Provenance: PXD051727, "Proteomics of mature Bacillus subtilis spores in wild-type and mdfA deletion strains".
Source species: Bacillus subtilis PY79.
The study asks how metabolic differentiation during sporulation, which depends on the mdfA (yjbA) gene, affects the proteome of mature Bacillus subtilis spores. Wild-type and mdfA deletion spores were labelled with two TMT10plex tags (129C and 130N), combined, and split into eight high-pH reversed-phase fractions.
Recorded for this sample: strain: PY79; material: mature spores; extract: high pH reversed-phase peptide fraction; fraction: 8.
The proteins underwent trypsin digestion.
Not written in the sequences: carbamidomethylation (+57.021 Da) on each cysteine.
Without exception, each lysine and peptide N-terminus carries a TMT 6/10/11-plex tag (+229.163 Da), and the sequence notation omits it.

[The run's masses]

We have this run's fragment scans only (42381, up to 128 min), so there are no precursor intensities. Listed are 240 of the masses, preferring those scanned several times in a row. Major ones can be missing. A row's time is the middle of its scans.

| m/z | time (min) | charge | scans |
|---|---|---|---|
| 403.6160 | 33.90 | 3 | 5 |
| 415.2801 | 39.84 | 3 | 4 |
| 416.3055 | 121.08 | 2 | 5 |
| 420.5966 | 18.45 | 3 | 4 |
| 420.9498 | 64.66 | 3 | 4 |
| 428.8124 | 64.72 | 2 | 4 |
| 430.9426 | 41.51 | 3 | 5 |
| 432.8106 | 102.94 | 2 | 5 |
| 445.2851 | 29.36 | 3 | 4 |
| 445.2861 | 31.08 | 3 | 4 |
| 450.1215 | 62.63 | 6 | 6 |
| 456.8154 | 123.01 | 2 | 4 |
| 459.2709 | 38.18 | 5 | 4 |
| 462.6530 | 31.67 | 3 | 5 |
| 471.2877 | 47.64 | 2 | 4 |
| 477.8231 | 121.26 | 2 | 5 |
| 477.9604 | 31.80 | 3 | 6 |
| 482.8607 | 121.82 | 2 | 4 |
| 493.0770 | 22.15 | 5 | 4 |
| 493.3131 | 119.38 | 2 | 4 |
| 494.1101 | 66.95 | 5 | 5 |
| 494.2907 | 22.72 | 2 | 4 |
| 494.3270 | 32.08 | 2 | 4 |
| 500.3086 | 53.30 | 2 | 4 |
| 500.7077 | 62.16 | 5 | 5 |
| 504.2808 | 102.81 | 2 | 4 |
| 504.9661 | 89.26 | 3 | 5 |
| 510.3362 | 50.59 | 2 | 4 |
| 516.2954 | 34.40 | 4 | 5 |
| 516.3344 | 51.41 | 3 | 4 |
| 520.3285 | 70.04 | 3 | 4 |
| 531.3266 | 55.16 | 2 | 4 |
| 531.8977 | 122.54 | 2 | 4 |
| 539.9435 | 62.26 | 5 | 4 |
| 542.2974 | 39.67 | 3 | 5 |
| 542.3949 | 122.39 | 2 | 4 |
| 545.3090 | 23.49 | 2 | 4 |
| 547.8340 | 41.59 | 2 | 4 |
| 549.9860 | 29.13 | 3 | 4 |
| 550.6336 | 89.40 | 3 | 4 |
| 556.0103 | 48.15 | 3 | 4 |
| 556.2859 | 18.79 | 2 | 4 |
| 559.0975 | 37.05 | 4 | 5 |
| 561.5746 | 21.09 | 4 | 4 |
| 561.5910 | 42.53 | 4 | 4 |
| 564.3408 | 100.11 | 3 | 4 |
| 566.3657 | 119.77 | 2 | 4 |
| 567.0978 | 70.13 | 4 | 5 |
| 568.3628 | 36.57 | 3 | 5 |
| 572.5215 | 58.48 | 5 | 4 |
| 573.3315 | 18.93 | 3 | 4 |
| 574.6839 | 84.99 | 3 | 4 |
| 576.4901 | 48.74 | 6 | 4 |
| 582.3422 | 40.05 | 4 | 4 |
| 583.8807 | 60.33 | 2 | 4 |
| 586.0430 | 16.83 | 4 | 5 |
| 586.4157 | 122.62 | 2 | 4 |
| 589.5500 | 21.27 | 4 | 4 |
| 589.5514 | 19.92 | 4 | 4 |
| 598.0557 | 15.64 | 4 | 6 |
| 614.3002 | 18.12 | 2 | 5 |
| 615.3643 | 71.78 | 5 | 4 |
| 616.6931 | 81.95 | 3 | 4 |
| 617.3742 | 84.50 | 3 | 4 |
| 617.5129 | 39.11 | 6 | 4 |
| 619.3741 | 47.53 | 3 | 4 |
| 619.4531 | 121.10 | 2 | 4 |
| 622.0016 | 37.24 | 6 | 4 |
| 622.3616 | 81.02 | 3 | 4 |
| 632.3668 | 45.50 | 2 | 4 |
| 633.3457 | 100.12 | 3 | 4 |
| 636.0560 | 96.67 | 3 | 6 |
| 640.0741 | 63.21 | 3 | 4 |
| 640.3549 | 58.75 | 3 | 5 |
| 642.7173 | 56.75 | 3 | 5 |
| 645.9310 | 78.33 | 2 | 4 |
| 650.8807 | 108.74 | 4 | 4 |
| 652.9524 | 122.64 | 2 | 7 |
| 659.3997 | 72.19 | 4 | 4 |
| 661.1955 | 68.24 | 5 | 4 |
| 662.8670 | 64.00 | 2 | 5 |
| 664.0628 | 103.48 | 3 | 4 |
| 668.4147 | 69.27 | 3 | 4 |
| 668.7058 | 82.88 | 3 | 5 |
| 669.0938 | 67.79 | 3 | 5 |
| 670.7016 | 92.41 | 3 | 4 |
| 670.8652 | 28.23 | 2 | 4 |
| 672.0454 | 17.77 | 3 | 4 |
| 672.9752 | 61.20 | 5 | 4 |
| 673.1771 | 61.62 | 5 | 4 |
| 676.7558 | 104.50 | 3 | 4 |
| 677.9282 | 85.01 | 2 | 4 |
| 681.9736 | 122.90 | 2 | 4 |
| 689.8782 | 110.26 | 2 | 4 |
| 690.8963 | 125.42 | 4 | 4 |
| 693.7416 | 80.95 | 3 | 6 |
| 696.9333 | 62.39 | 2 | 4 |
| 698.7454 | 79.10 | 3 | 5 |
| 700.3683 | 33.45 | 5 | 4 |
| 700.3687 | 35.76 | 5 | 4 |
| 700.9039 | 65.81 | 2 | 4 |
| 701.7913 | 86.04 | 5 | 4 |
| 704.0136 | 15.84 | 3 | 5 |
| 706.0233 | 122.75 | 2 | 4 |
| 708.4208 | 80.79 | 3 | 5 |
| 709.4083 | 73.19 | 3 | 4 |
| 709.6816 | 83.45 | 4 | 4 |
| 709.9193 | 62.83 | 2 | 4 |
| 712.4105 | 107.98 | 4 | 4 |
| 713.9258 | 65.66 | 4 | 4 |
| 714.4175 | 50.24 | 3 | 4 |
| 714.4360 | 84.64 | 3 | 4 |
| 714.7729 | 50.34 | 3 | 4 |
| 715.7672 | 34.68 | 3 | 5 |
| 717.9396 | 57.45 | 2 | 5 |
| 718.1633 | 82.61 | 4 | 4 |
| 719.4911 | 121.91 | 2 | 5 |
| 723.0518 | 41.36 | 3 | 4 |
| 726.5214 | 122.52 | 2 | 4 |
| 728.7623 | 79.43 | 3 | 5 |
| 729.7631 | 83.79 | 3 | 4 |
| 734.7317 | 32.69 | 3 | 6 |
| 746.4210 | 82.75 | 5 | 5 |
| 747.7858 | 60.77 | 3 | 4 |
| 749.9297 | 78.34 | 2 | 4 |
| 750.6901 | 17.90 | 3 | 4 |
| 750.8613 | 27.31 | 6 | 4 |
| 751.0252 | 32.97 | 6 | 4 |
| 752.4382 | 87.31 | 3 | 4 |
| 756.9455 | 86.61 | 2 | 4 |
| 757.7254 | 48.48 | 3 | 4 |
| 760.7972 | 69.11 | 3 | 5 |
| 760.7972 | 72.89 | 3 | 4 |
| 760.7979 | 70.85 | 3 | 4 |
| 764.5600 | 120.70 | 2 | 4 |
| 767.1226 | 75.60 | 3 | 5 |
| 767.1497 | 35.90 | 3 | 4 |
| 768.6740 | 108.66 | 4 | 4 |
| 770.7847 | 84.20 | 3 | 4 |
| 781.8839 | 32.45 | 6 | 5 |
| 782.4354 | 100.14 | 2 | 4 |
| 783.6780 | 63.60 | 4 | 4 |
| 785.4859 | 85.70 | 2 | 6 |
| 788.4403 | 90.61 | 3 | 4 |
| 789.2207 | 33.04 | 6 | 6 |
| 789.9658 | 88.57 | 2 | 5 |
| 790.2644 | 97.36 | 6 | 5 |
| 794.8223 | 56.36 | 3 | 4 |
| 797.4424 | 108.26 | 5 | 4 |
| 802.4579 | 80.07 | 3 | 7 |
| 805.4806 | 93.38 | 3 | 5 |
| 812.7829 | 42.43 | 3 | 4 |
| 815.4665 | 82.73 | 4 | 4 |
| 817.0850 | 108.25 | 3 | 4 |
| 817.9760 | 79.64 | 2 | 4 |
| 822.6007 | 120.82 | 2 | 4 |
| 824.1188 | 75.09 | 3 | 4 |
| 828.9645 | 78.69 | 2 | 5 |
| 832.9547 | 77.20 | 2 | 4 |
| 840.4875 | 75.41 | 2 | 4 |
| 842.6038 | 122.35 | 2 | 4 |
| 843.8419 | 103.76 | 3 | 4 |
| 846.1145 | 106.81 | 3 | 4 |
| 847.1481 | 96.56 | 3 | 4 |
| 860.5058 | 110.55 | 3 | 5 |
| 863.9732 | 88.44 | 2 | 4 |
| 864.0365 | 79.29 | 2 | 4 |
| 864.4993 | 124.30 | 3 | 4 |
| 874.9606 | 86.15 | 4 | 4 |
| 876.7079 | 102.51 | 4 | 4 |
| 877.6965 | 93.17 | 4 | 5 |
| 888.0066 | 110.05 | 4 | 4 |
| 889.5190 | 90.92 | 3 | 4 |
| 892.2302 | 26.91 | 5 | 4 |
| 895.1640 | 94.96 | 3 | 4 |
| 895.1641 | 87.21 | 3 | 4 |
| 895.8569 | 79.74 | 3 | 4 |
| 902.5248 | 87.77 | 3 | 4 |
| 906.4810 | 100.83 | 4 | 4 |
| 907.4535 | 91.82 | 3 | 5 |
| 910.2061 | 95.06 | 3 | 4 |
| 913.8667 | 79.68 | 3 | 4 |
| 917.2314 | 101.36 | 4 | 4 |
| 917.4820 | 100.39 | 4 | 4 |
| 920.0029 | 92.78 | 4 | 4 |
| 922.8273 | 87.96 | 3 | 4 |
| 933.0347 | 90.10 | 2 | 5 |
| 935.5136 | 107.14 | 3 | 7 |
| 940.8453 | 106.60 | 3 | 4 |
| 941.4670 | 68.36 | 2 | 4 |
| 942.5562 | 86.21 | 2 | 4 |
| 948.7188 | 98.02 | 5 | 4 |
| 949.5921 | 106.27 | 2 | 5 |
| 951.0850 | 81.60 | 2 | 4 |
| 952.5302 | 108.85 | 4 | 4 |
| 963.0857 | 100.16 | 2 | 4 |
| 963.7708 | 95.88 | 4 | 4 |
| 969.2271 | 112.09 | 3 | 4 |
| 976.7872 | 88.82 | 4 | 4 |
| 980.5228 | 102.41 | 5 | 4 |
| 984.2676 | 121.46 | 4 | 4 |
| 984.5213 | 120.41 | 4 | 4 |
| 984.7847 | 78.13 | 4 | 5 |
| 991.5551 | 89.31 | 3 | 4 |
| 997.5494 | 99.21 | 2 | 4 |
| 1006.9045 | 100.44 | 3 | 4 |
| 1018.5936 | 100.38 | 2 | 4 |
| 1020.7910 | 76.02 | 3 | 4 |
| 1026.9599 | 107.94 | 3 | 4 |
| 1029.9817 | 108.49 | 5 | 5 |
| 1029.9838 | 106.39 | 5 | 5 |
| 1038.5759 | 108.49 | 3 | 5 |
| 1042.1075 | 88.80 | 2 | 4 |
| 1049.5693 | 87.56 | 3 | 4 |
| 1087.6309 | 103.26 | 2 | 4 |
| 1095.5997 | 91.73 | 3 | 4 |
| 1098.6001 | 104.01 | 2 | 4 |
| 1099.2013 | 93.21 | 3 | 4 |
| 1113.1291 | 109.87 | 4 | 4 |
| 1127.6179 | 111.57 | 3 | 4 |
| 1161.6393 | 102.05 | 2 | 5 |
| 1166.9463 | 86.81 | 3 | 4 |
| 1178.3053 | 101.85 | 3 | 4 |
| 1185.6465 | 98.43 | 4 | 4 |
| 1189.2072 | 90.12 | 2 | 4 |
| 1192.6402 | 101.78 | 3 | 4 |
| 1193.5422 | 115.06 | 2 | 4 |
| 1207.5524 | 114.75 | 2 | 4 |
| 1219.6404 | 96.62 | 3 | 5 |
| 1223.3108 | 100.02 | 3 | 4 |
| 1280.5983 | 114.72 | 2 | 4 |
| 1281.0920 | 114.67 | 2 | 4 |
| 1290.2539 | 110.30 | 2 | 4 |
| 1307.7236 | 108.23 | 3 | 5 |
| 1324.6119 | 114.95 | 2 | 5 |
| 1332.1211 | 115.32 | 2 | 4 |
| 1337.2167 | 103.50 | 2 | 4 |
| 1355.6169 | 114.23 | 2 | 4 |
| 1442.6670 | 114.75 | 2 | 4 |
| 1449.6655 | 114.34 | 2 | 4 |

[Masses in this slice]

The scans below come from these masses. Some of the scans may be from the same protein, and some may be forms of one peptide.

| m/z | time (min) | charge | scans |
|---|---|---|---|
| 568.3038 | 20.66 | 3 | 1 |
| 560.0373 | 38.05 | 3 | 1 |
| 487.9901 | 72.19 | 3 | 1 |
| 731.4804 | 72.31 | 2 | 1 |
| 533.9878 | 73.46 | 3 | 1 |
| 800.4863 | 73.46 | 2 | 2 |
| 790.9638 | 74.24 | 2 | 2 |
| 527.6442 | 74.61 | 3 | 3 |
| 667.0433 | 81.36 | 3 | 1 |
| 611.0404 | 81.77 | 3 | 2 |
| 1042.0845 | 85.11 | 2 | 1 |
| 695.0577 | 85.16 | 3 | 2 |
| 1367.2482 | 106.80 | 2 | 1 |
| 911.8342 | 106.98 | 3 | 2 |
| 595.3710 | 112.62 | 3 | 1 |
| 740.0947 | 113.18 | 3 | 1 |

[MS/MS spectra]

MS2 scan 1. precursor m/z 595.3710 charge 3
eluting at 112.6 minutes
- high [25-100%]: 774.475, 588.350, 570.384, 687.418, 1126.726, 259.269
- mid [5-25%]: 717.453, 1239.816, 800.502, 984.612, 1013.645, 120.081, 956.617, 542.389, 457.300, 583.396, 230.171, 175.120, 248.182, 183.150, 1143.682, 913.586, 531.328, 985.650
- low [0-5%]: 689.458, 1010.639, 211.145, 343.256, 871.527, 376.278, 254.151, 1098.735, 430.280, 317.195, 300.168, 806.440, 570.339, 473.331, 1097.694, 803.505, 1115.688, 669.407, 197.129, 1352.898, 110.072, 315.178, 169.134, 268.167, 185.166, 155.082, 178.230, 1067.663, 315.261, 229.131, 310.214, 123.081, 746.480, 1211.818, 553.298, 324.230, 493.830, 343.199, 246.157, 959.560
Leading candidate: IGGIFGPLLVGTLAAR, 99%
Protein: Putative niacin/nicotinamide transporter NiaP (niaP, O34691)
Identified fragments:
- Imm-F, 120.081
- GP internal, 155.082
- y1, 175.120
- PL-28 internal, 183.150
- PL internal, 211.145
- y2-17, 229.131
- intact tag, 230.171
- y2, 246.157
- GPL internal, 268.167
- y3-17, 300.168
- a1, 315.261
- y3, 317.195
- PLL internal, 324.230
- GTLA internal, 343.199
- b1, 343.256
- y4, 430.280
- b3, 457.300
- y5, 531.328
- a4, 542.389
- y6-18, 570.339
- b4, 570.384
- y6, 588.350
- y7-18, 669.407
- y7, 687.418
- a5, 689.458
- b5, 717.453
- a6, 746.480
- b6, 774.475
- y8, 800.502
- b7, 871.527
- y9, 913.586
- a8, 956.617
- b8, 984.612
- y10, 1010.639
- y11, 1067.663
- b9, 1097.694

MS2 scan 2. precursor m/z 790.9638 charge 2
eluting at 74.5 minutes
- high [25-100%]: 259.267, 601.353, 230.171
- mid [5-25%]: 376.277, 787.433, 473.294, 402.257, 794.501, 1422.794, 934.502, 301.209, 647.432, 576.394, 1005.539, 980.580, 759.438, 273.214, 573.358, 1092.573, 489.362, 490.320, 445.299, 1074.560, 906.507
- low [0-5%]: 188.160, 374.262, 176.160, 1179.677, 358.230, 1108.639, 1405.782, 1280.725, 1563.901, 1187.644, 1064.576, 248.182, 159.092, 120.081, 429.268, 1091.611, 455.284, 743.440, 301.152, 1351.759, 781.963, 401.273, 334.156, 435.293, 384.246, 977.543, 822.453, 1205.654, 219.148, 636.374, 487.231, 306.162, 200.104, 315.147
Leading candidate: ATAQWFASIK, 99%
Protein: Isoleucine--tRNA ligase (ileS, Q45477)
Identified fragments:
- Imm-F, 120.081
- Imm-W, 159.092
- AQ internal, 200.104
- intact tag, 230.171
- a1, 273.214
- TAQ internal, 301.152
- b1, 301.209
- WF-28 internal, 306.162
- QW internal, 315.147
- WF internal, 334.156
- a2, 374.262
- y1, 376.277
- b2-18, 384.246
- b2, 402.257
- a3, 445.299
- b3-18, 455.284
- b3, 473.294
- TAQW internal, 487.231
- y2, 489.362
- a4, 573.358
- y3, 576.394
- b4, 601.353
- y4, 647.432
- a5, 759.438
- precursor-18^2+, 781.963
- b5, 787.433
- y5, 794.501
- a6, 906.507
- b6, 934.502
- a7, 977.543
- y6, 980.580
- b7, 1005.539
- a8, 1064.576
- b8-18, 1074.560
- y7-17, 1091.611
- b8, 1092.573
- y7, 1108.639
- y8, 1179.677
- b9-18, 1187.644
- b9, 1205.654
- y9, 1280.725

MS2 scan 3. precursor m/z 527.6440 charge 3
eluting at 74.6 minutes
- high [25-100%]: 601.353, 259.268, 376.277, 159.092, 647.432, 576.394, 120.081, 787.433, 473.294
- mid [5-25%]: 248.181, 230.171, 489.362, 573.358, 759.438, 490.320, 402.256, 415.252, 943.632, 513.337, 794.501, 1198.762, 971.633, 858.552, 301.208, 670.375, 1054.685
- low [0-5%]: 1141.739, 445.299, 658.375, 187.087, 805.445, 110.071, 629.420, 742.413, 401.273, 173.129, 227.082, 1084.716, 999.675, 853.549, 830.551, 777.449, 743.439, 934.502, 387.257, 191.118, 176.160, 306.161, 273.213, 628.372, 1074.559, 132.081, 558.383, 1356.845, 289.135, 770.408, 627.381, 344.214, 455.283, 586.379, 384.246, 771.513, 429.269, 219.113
The same neutral mass as scan 2, in a different charge state and at about the same time. Shared peaks include scan 2's b4, b5, b6, y1, y2, y3, y4 and y5.
Leading candidate: ATAQWFASIK, 99%
Protein: Isoleucine--tRNA ligase (ileS, Q45477)
Identified fragments:
- Imm-F, 120.081
- Imm-W, 159.092
- FA-28 internal, 191.118
- FA internal, 219.113
- intact tag, 230.171
- a1, 273.213
- b1, 301.208
- y1, 376.277
- b2-18, 384.246
- b2, 402.256
- a3, 445.299
- b3-18, 455.283
- b3, 473.294
- y2, 489.362
- y3-18, 558.383
- a4, 573.358
- y3, 576.394
- b4, 601.353
- y4-18, 629.420
- y4, 647.432
- a5, 759.438
- b5-17, 770.408
- b5, 787.433
- y5, 794.501
- b6, 934.502
- b8-18, 1074.559

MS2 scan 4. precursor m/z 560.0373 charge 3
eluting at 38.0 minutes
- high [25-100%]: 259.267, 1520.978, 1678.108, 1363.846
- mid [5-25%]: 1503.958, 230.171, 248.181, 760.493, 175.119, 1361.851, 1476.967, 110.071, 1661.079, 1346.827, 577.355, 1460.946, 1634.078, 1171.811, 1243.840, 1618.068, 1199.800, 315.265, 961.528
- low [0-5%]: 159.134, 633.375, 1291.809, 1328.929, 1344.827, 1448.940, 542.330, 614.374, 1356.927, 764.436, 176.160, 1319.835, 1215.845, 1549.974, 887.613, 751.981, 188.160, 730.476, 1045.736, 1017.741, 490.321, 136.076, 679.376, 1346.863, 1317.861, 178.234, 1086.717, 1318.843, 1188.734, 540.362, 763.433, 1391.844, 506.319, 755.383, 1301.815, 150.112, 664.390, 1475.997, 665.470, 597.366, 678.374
Leading candidate: TKKPTIFR, 90%
Protein: Isoleucine--tRNA ligase (ileS, Q45477)
Identified fragments:
- y1, 175.119
- intact tag, 230.171
- y5, 633.375
- a3, 1017.741
- b3, 1045.736
- a5, 1215.845
- b5, 1243.840
- a6, 1328.929
- b6, 1356.927
- precursor, 1678.108
Likely also present: M[Oxidation]TVTHVWSGGK (3+, m/z 559.64): y3 490.321, y4 577.355, b4 678.374, y5 763.433

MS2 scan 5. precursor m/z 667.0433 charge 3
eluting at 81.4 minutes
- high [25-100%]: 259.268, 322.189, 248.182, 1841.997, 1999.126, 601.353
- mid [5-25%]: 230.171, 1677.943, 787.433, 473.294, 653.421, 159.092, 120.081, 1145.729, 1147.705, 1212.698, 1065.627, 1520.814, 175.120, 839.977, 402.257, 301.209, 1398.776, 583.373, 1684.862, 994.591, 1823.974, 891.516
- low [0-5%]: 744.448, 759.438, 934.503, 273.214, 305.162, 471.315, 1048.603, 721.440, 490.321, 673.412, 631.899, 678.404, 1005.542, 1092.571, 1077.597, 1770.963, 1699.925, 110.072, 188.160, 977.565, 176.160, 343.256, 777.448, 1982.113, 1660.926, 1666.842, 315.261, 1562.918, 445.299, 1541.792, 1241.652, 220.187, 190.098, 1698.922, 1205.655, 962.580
Against scan 2, this peptide measures about 418.20 Da heavier. Shared peaks include that scan's b2, b3, b4, b5, b6, b7, b8 and b9. Shifted by that mass: scan 2's y3 to 994.591 (y6 here), y4 to 1065.627 (y7 here), y5 to 1212.698 (y8 here), y6 to 1398.776 (y9 here), y9 to 1698.922 (y12 here).
Leading candidate: ATAQWFASIKDFR, 99%
Protein: Isoleucine--tRNA ligase (ileS, Q45477)
Identified fragments:
- Imm-F, 120.081
- Imm-W, 159.092
- y1, 175.120
- intact tag, 230.171
- a1, 273.214
- b1, 301.209
- y2-17, 305.162
- y2, 322.189
- b2, 402.257
- a3, 445.299
- b3, 473.294
- b4, 601.353
- SIKD internal, 673.412
- a5, 759.438
- y4-17, 777.448
- b5, 787.433
- b6, 934.503
- y6-17, 977.565
- y6, 994.591
- b7, 1005.542
- y7-17, 1048.603
- y7, 1065.627
- b8, 1092.571
- b9, 1205.655
- y8, 1212.698
- y9, 1398.776
- b10, 1562.918
- b11-17, 1660.926
- b11, 1677.943
- y12, 1698.922
- y12 M+1, 1699.925
- precursor, 1999.126

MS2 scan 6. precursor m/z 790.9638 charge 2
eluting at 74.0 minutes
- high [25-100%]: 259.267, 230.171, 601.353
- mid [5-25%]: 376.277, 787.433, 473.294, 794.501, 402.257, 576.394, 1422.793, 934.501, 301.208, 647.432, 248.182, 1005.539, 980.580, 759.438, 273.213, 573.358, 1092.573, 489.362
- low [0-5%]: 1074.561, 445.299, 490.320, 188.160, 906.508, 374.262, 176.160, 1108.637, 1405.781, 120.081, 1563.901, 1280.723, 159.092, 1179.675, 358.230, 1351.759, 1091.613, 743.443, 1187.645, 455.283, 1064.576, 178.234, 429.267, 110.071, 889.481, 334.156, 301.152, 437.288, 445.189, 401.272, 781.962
The same precursor as scan 2. Recurring here: scan 2's y2, y3, y4, y5, y6, y7, y8 and y9.
Leading candidate: ATAQWFASIK, 99%
Protein: Isoleucine--tRNA ligase (ileS, Q45477)
Identified fragments:
- Imm-F, 120.081
- Imm-W, 159.092
- intact tag, 230.171
- a1, 273.213
- TAQ internal, 301.152
- b1, 301.208
- WF internal, 334.156
- a2, 374.262
- y1, 376.277
- b2, 402.257
- a3, 445.299
- b3-18, 455.283
- b3, 473.294
- y2, 489.362
- a4, 573.358
- y3, 576.394
- b4, 601.353
- y4, 647.432
- a5, 759.438
- precursor-18^2+, 781.962
- b5, 787.433
- y5, 794.501
- a6, 906.508
- b6, 934.501
- y6, 980.580
- b7, 1005.539
- a8, 1064.576
- b8-18, 1074.561
- y7-17, 1091.613
- b8, 1092.573
- y7, 1108.637
- y8, 1179.675
- b9-18, 1187.645
- y9, 1280.723

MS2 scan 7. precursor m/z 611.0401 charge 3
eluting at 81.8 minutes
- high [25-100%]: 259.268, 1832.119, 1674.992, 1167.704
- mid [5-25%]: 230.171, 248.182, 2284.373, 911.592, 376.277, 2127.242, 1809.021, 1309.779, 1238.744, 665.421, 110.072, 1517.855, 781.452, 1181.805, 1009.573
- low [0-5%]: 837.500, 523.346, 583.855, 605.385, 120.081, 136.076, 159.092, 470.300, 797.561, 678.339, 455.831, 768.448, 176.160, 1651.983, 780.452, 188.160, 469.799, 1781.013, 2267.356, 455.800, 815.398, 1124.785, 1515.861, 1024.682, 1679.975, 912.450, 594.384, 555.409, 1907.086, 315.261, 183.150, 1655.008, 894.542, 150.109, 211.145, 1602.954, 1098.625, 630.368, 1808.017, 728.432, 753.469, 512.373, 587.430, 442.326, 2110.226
Leading candidate: FKGFIDAAFK, 90%
Protein: Putative ribosomal RNA large subunit methyltransferase YwbD (ywbD, P39587)
Identified fragments:
- Imm-F, 120.081
- intact tag, 230.171
- y1, 376.277
- b4^2+, 469.799
- y2, 523.346
- b6^2+, 583.855
- y3, 594.384
- y4, 665.421
- b9^2+, 728.432
- y5, 780.452

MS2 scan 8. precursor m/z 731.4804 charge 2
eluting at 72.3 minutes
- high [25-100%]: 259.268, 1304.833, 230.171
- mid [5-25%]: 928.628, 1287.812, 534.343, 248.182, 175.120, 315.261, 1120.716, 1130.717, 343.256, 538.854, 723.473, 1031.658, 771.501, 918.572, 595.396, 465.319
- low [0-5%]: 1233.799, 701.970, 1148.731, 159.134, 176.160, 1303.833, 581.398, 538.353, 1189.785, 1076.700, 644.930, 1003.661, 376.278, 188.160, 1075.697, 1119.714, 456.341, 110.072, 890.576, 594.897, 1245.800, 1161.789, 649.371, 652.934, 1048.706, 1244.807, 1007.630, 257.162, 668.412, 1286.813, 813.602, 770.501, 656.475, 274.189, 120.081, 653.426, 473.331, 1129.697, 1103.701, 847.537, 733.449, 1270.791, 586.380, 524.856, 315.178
Leading candidate: ILKDFIVR, 99%
Protein: Isoleucine--tRNA ligase (ileS, Q45477)
Identified fragments:
- Imm-F, 120.081
- y1, 175.120
- intact tag, 230.171
- y2-17, 257.162
- y2, 274.189
- a1, 315.261
- b1, 343.256
- b2, 456.341
- y4, 534.343
- b5^2+, 538.353
- b6-17^2+, 586.380
- b6^2+, 594.897
- y5, 649.371
- LKDF internal, 733.449
- b3, 813.602
- b4, 928.628
- b5, 1075.697
- b5 M+1, 1076.700
- y7, 1119.714

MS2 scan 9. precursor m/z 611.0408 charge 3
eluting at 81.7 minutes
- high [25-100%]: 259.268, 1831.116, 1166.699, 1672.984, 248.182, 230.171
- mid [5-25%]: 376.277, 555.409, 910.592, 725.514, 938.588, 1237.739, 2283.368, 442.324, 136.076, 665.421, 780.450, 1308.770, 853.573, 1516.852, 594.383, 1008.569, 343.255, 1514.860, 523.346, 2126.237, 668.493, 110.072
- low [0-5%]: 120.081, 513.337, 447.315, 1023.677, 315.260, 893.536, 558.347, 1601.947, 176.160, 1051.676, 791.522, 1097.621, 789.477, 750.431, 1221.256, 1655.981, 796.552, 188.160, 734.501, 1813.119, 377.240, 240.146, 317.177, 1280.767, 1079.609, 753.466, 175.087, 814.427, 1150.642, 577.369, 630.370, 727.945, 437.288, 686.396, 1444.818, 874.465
The same precursor as scan 7 and at about the same time. Shared peaks include that scan's y1, y2, y3, y4 and y5.
Leading candidate: FKGFIDAAFK, 99%
Protein: Putative ribosomal RNA large subunit methyltransferase YwbD (ywbD, P39587)
Identified fragments:
- Imm-F, 120.081
- intact tag, 230.171
- y1, 376.277
- b1, 377.240
- y2, 523.346
- y3, 594.383
- y4, 665.421
- y9^2+, 727.945
- b2, 734.501
- y5, 780.450
- b3, 791.522
- y6, 893.536
- a4, 910.592
- b4, 938.588
- a5, 1023.677
- b5, 1051.676
- y8-18, 1079.609
- y8, 1097.621
- b6, 1166.699
- b7, 1237.739
- b8, 1308.770
- precursor, 1831.116

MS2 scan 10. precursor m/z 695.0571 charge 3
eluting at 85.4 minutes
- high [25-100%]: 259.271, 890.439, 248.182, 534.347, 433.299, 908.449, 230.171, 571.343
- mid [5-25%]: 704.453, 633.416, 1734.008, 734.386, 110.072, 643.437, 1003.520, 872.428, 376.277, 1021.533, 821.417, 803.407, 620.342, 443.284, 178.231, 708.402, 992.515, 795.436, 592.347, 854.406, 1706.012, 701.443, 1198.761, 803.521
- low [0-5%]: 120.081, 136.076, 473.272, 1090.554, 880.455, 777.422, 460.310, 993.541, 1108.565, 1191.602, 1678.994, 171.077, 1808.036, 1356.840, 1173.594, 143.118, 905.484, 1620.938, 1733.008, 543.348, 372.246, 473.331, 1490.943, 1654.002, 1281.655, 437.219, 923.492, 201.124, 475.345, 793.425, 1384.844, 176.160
Leading candidate: GWFNSSLSTAVAVTGK, 99%
Protein: Isoleucine--tRNA ligase (ileS, Q45477)
Identified fragments:
- Imm-F, 120.081
- SL internal, 201.124
- intact tag, 230.171
- y1, 376.277
- y2, 433.299
- b2, 473.272
- y3, 534.347
- a3, 592.347
- b3, 620.342
- y4, 633.416
- y5, 704.453
- b4, 734.386
- a5, 793.425
- b5-18, 803.407
- y6, 803.521
- b5, 821.417
- a6, 880.455
- b6-18, 890.439
- b6, 908.449
- a7, 993.541
- b7-18, 1003.520
- b7, 1021.533
- b8-18, 1090.554
- b8, 1108.565
- b9-18, 1191.602

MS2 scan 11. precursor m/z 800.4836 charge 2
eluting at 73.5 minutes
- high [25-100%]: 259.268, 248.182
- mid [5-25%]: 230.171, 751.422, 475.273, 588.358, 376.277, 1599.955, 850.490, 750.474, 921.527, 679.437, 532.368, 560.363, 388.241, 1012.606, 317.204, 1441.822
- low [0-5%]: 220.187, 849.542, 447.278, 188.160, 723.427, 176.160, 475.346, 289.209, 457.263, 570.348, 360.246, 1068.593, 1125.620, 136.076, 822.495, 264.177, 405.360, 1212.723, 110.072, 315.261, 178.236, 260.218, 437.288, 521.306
Leading candidate: SASIYVAFGVK, 90%
Protein: Isoleucine--tRNA ligase (ileS, Q45477)
Identified fragments:
- Imm-Y, 136.076
- intact tag, 230.171
- a1, 289.209
- b1, 317.204
- a2, 360.246
- y1, 376.277
- b2, 388.241
- a3, 447.278
- b3-18, 457.263
- b3, 475.273
- y2, 475.346
- y3, 532.368
- a4, 560.363
- b4-18, 570.348
- b4, 588.358
- y4, 679.437
- a5, 723.427
- y5, 750.474
- b5, 751.422
- a6, 822.495
- y6, 849.542
- b6, 850.490
- b7, 921.527
- y7, 1012.606
- b8, 1068.593
- b9, 1125.620
- y9, 1212.723
- precursor, 1599.955

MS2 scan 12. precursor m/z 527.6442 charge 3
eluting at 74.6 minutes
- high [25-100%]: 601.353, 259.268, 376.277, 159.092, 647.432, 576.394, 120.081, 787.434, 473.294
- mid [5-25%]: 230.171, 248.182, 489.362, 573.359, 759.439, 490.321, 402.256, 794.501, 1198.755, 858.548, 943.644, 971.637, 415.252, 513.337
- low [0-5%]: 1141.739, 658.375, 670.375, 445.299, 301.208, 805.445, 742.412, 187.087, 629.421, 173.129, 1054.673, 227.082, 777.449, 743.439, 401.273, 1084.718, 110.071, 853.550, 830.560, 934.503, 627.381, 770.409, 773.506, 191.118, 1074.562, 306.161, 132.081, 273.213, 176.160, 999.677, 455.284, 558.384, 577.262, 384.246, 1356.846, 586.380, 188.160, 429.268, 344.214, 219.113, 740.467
Same precursor as scan 3 and at about the same time. Recurring here: scan 3's b4, b5, b6, y1, y2, y3, y4 and y5.
Leading candidate: ATAQWFASIK, 99%
Protein: Isoleucine--tRNA ligase (ileS, Q45477)
Identified fragments:
- Imm-F, 120.081
- Imm-W, 159.092
- FA-28 internal, 191.118
- FA internal, 219.113
- intact tag, 230.171
- a1, 273.213
- b1, 301.208
- y1, 376.277
- b2-18, 384.246
- b2, 402.256
- a3, 445.299
- b3-18, 455.284
- b3, 473.294
- y2, 489.362
- y3-18, 558.384
- a4, 573.359
- y3, 576.394
- b4, 601.353
- y4-18, 629.421
- y4, 647.432
- a5, 759.439
- b5-17, 770.409
- b5, 787.434
- y5, 794.501
- b6, 934.503
- b8-18, 1074.562

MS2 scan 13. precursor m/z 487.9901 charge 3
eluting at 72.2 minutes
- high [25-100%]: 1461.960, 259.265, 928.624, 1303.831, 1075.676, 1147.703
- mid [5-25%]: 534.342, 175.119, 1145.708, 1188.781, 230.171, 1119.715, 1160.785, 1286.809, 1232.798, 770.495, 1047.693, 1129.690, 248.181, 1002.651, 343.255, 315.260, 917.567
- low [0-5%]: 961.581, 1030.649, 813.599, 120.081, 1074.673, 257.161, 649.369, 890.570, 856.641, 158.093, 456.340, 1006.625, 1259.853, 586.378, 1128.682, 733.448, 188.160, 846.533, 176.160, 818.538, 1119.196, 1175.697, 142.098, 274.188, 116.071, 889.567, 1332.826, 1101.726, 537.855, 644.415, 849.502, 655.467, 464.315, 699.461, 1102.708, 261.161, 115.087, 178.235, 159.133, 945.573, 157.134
Same neutral mass as scan 8, at another charge and at about the same time. Shared peaks include that scan's b2, b3, b4, y1, y2, y4, y5 and y7.
Leading candidate: ILKDFIVR, 99%
Protein: Isoleucine--tRNA ligase (ileS, Q45477)
Identified fragments:
- Imm-F, 120.081
- y1-17, 158.093
- y1, 175.119
- intact tag, 230.171
- y2-17, 257.161
- y2, 274.188
- a1, 315.260
- b1, 343.255
- b2, 456.340
- y4, 534.342
- b6-17^2+, 586.378
- y5, 649.369
- LKDF internal, 733.448
- b3, 813.599
- b4, 928.624
- y6, 1006.625
- y7, 1119.715
- a6, 1160.785
- b6, 1188.781
- precursor, 1461.960

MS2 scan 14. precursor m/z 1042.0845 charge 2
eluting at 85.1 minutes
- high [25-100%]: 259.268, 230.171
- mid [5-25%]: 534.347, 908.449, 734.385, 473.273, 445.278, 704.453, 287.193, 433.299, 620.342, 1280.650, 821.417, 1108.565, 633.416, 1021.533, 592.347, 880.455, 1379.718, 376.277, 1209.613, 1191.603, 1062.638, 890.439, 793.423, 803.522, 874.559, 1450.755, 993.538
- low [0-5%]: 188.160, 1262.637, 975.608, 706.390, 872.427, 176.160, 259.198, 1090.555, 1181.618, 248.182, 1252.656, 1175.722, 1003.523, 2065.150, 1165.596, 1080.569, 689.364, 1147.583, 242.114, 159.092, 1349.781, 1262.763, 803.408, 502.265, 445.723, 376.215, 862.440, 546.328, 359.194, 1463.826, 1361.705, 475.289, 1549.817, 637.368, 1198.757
The same neutral mass as scan 10, in a different charge state and at about the same time. Recurring here: that scan's b7, b8, y1, y2, y3, y4, y5 and y6.
Leading candidate: GWFNSSLSTAVAVTGK, 99%
Protein: Isoleucine--tRNA ligase (ileS, Q45477)
Identified fragments:
- Imm-W, 159.092
- intact tag, 230.171
- a1, 259.198
- b1, 287.193
- STAV internal, 359.194
- y1, 376.277
- y2, 433.299
- a2, 445.278
- b2, 473.273
- y3, 534.347
- a3, 592.347
- b3, 620.342
- y4, 633.416
- y5, 704.453
- a4, 706.390
- b4, 734.385
- a5, 793.423
- b5-18, 803.408
- y6, 803.522
- b5, 821.417
- y7, 874.559
- a6, 880.455
- b6-18, 890.439
- b6, 908.449
- y8, 975.608
- a7, 993.538
- b7-18, 1003.523
- b7, 1021.533
- y9, 1062.638
- a8, 1080.569
- b8-18, 1090.555
- b8, 1108.565
- y10, 1175.722
- a9, 1181.618
- b9-18, 1191.603
- b9, 1209.613
- a10, 1252.656
- b10-18, 1262.637
- y11, 1262.763
- b10, 1280.650
- y12, 1349.781
- b11-18, 1361.705
- b11, 1379.718
- b12, 1450.755
- y13, 1463.826
- b13, 1549.817

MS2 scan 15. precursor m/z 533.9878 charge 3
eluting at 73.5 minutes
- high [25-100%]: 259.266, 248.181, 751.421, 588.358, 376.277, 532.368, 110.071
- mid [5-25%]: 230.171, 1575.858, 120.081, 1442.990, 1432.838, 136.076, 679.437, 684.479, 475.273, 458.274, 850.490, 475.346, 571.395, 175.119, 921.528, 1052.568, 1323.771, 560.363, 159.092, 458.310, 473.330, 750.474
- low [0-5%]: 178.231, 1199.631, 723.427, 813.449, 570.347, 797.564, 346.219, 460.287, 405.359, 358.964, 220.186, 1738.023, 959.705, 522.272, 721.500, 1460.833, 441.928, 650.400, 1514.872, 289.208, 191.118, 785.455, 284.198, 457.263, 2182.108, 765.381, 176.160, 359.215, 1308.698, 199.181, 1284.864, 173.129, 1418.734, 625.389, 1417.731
Same neutral mass as scan 11, at another charge and at about the same time. Recurring here: that scan's b5, b6, b7, y1, y2, y3, y4 and y5.
Leading candidate: SASIYVAFGVK, 99%
Protein: Isoleucine--tRNA ligase (ileS, Q45477)
Identified fragments:
- Imm-F, 120.081
- Imm-Y, 136.076
- intact tag, 230.171
- a1, 289.208
- y1, 376.277
- b3-18, 457.263
- b3, 475.273
- y2, 475.346
- y3, 532.368
- a4, 560.363
- b4-18, 570.347
- b4, 588.358
- y4, 679.437
- a5, 723.427
- y5, 750.474
- b5, 751.421
- b6, 850.490
- b7, 921.528

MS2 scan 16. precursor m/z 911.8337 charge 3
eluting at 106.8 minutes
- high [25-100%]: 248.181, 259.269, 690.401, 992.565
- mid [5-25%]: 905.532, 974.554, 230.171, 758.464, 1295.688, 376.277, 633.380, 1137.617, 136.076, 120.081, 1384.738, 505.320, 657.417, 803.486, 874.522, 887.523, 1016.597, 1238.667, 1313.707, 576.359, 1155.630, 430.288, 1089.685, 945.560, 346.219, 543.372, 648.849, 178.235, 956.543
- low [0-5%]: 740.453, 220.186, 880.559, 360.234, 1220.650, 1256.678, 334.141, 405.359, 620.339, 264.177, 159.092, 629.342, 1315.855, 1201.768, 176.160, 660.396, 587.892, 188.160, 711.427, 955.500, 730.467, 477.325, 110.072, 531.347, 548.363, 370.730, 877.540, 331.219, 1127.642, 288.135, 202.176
Leading candidate: TVLNTFSYTGAFSVAAALGGAEK, 99%
Protein: Putative ribosomal RNA large subunit methyltransferase YwbD (ywbD, P39587)
Identified fragments:
- Imm-F, 120.081
- Imm-Y, 136.076
- intact tag, 230.171
- b1, 331.219
- y1, 376.277
- b2, 430.288
- y2, 505.320
- b3, 543.372
- y3, 576.359
- y4, 633.380
- b4, 657.417
- y5, 690.401
- a5, 730.467
- b5-18, 740.453
- b5, 758.464
- y6, 803.486
- y7, 874.522
- a6, 877.540
- b6-18, 887.523
- b6, 905.532
- y8, 945.560
- b7-18, 974.554
- b7, 992.565
- y9, 1016.597
- a8, 1127.642
- b8-18, 1137.617
- b8, 1155.630
- b9-18, 1238.667
- b9, 1256.678
- b10-18, 1295.688
- b10, 1313.707
- b11, 1384.738

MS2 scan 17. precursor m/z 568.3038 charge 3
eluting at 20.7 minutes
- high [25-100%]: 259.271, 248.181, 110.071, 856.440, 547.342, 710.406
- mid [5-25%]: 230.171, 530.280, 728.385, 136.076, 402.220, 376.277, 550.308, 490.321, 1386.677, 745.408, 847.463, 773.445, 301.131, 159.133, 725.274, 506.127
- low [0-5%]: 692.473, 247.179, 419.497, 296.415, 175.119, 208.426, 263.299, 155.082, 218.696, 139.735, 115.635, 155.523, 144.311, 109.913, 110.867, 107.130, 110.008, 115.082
Leading candidate: GDAGPTQHYGGGK, 99%
Protein: Uncharacterized protein YuzL (yuzL, C0H3R0)
Identified fragments:
- Imm-H, 110.071
- Imm-Y, 136.076
- GP internal, 155.082
- intact tag, 230.171
- HY internal, 301.131
- y1, 376.277
- b2, 402.220
- y3, 490.321
- b4, 530.280
- y4, 547.342
- y5, 710.406
- b6, 728.385
- y6, 847.463
- b7, 856.440

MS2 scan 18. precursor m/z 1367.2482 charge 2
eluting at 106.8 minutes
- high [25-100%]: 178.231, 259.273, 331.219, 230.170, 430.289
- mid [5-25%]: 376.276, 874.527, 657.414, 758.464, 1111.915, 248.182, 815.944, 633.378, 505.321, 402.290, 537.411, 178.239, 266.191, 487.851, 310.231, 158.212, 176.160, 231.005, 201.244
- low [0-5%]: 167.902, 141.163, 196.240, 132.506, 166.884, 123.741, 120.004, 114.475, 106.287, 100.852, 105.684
Same neutral mass as scan 16, in a different charge state and at about the same time. The peaks in common include that scan's b1, b2, b4, b5, y1, y2, y4 and y7.
Leading candidate: TVLNTFSYTGAFSVAAALGGAEK, 90%
Protein: Putative ribosomal RNA large subunit methyltransferase YwbD (ywbD, P39587)
Identified fragments:
- intact tag, 230.170
- b1, 331.219
- y1, 376.276
- a2, 402.290
- b2, 430.289
- y2, 505.321
- y4, 633.378
- b4, 657.414
- b5, 758.464
- y7, 874.527

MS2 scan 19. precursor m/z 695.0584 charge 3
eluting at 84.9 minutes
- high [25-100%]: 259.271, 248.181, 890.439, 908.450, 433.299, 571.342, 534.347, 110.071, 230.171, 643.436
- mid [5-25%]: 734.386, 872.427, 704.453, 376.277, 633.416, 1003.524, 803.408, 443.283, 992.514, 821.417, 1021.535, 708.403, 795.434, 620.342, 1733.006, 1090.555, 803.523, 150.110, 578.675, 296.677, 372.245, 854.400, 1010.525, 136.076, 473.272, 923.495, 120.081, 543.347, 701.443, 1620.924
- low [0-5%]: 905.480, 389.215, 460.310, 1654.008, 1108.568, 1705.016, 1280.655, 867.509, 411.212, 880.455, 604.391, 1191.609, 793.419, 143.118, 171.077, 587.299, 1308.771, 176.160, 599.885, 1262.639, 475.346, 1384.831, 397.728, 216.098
Same neutral mass as scan 14, at another charge and at about the same time. Shared peaks include scan 14's b8, b10, y1, y2, y3, y4, y5 and y6.
Leading candidate: GWFNSSLSTAVAVTGK, 99%
Protein: Isoleucine--tRNA ligase (ileS, Q45477)
Identified fragments:
- Imm-F, 120.081
- intact tag, 230.171
- y1, 376.277
- y2, 433.299
- b2, 473.272
- y3, 534.347
- b3, 620.342
- y4, 633.416
- y5, 704.453
- b4, 734.386
- a5, 793.419
- b5-18, 803.408
- y6, 803.523
- b5, 821.417
- a6, 880.455
- b6-18, 890.439
- b6, 908.450
- b7-18, 1003.524
- b7, 1021.535
- b8-18, 1090.555
- b8, 1108.568
- b9-18, 1191.609
- b10-18, 1262.639
- b10, 1280.655

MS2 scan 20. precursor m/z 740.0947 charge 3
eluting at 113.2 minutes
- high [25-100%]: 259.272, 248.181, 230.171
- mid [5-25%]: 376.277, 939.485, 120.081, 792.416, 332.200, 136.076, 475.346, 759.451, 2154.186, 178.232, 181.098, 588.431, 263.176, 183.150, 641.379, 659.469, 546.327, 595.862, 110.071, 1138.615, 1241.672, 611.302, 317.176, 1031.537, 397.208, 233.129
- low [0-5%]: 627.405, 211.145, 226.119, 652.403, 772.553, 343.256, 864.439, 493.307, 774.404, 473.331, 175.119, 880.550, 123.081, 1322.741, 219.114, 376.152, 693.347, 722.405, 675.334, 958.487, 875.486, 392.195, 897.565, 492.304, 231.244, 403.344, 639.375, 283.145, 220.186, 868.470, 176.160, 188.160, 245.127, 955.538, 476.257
Leading candidate: SM[Oxidation]QTVFYETLLALVK at M+1, 99%
Protein: Isoleucine--tRNA ligase (ileS, Q45477)
Identified fragments:
- Imm-F, 120.081
- Imm-Y, 136.076
- intact tag, 230.171
- y1, 376.277
- y2, 475.346
- y3, 588.431
- y4, 659.469
- b4-18, 675.334
- b4, 693.347
- y5, 772.553
- b5-18, 774.404
- b5, 792.416
- b6-64, 875.486
- b6, 939.485

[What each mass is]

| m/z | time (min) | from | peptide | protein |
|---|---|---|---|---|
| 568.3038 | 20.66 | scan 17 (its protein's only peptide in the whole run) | GDAGPTQHYGGGK | yuzL (rests on one peptide) |
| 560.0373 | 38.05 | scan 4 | TKKPTIFR | ileS |
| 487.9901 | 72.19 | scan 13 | ILKDFIVR | ileS |
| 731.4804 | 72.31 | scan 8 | ILKDFIVR | ileS |
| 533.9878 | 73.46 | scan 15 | SASIYVAFGVK | ileS |
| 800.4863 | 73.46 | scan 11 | SASIYVAFGVK | ileS |
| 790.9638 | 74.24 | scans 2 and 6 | ATAQWFASIK | ileS |
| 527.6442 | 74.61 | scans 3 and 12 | ATAQWFASIK | ileS |
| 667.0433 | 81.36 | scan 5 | ATAQWFASIKDFR | ileS |
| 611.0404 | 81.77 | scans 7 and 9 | FKGFIDAAFK | ywbD |
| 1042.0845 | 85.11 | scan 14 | GWFNSSLSTAVAVTGK | ileS |
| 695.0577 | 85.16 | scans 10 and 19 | GWFNSSLSTAVAVTGK | ileS |
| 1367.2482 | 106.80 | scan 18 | TVLNTFSYTGAFSVAAALGGAEK | ywbD |
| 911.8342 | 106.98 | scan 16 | TVLNTFSYTGAFSVAAALGGAEK | ywbD |
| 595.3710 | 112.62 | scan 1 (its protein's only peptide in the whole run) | IGGIFGPLLVGTLAAR | niaP (rests on one peptide) |
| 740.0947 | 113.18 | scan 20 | SM[Oxidation]QTVFYETLLALVK at M+1 | ileS |

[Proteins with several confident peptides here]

- Scans 2, 3, 4, 5, 6, 8, 10, 11, 12, 13, 14, 15, 19 and 20: 7 peptides of Isoleucine--tRNA ligase (ileS, Q45477). These scans cover residues 72-79, 206-216, 399-419, 560-575 and 739-753 of its 921 residues.
- Scans 7, 9, 16 and 18: 2 peptides of Putative ribosomal RNA large subunit methyltransferase YwbD (ywbD, P39587). These scans cover residues 223-245 and 349-358 of its 396 residues.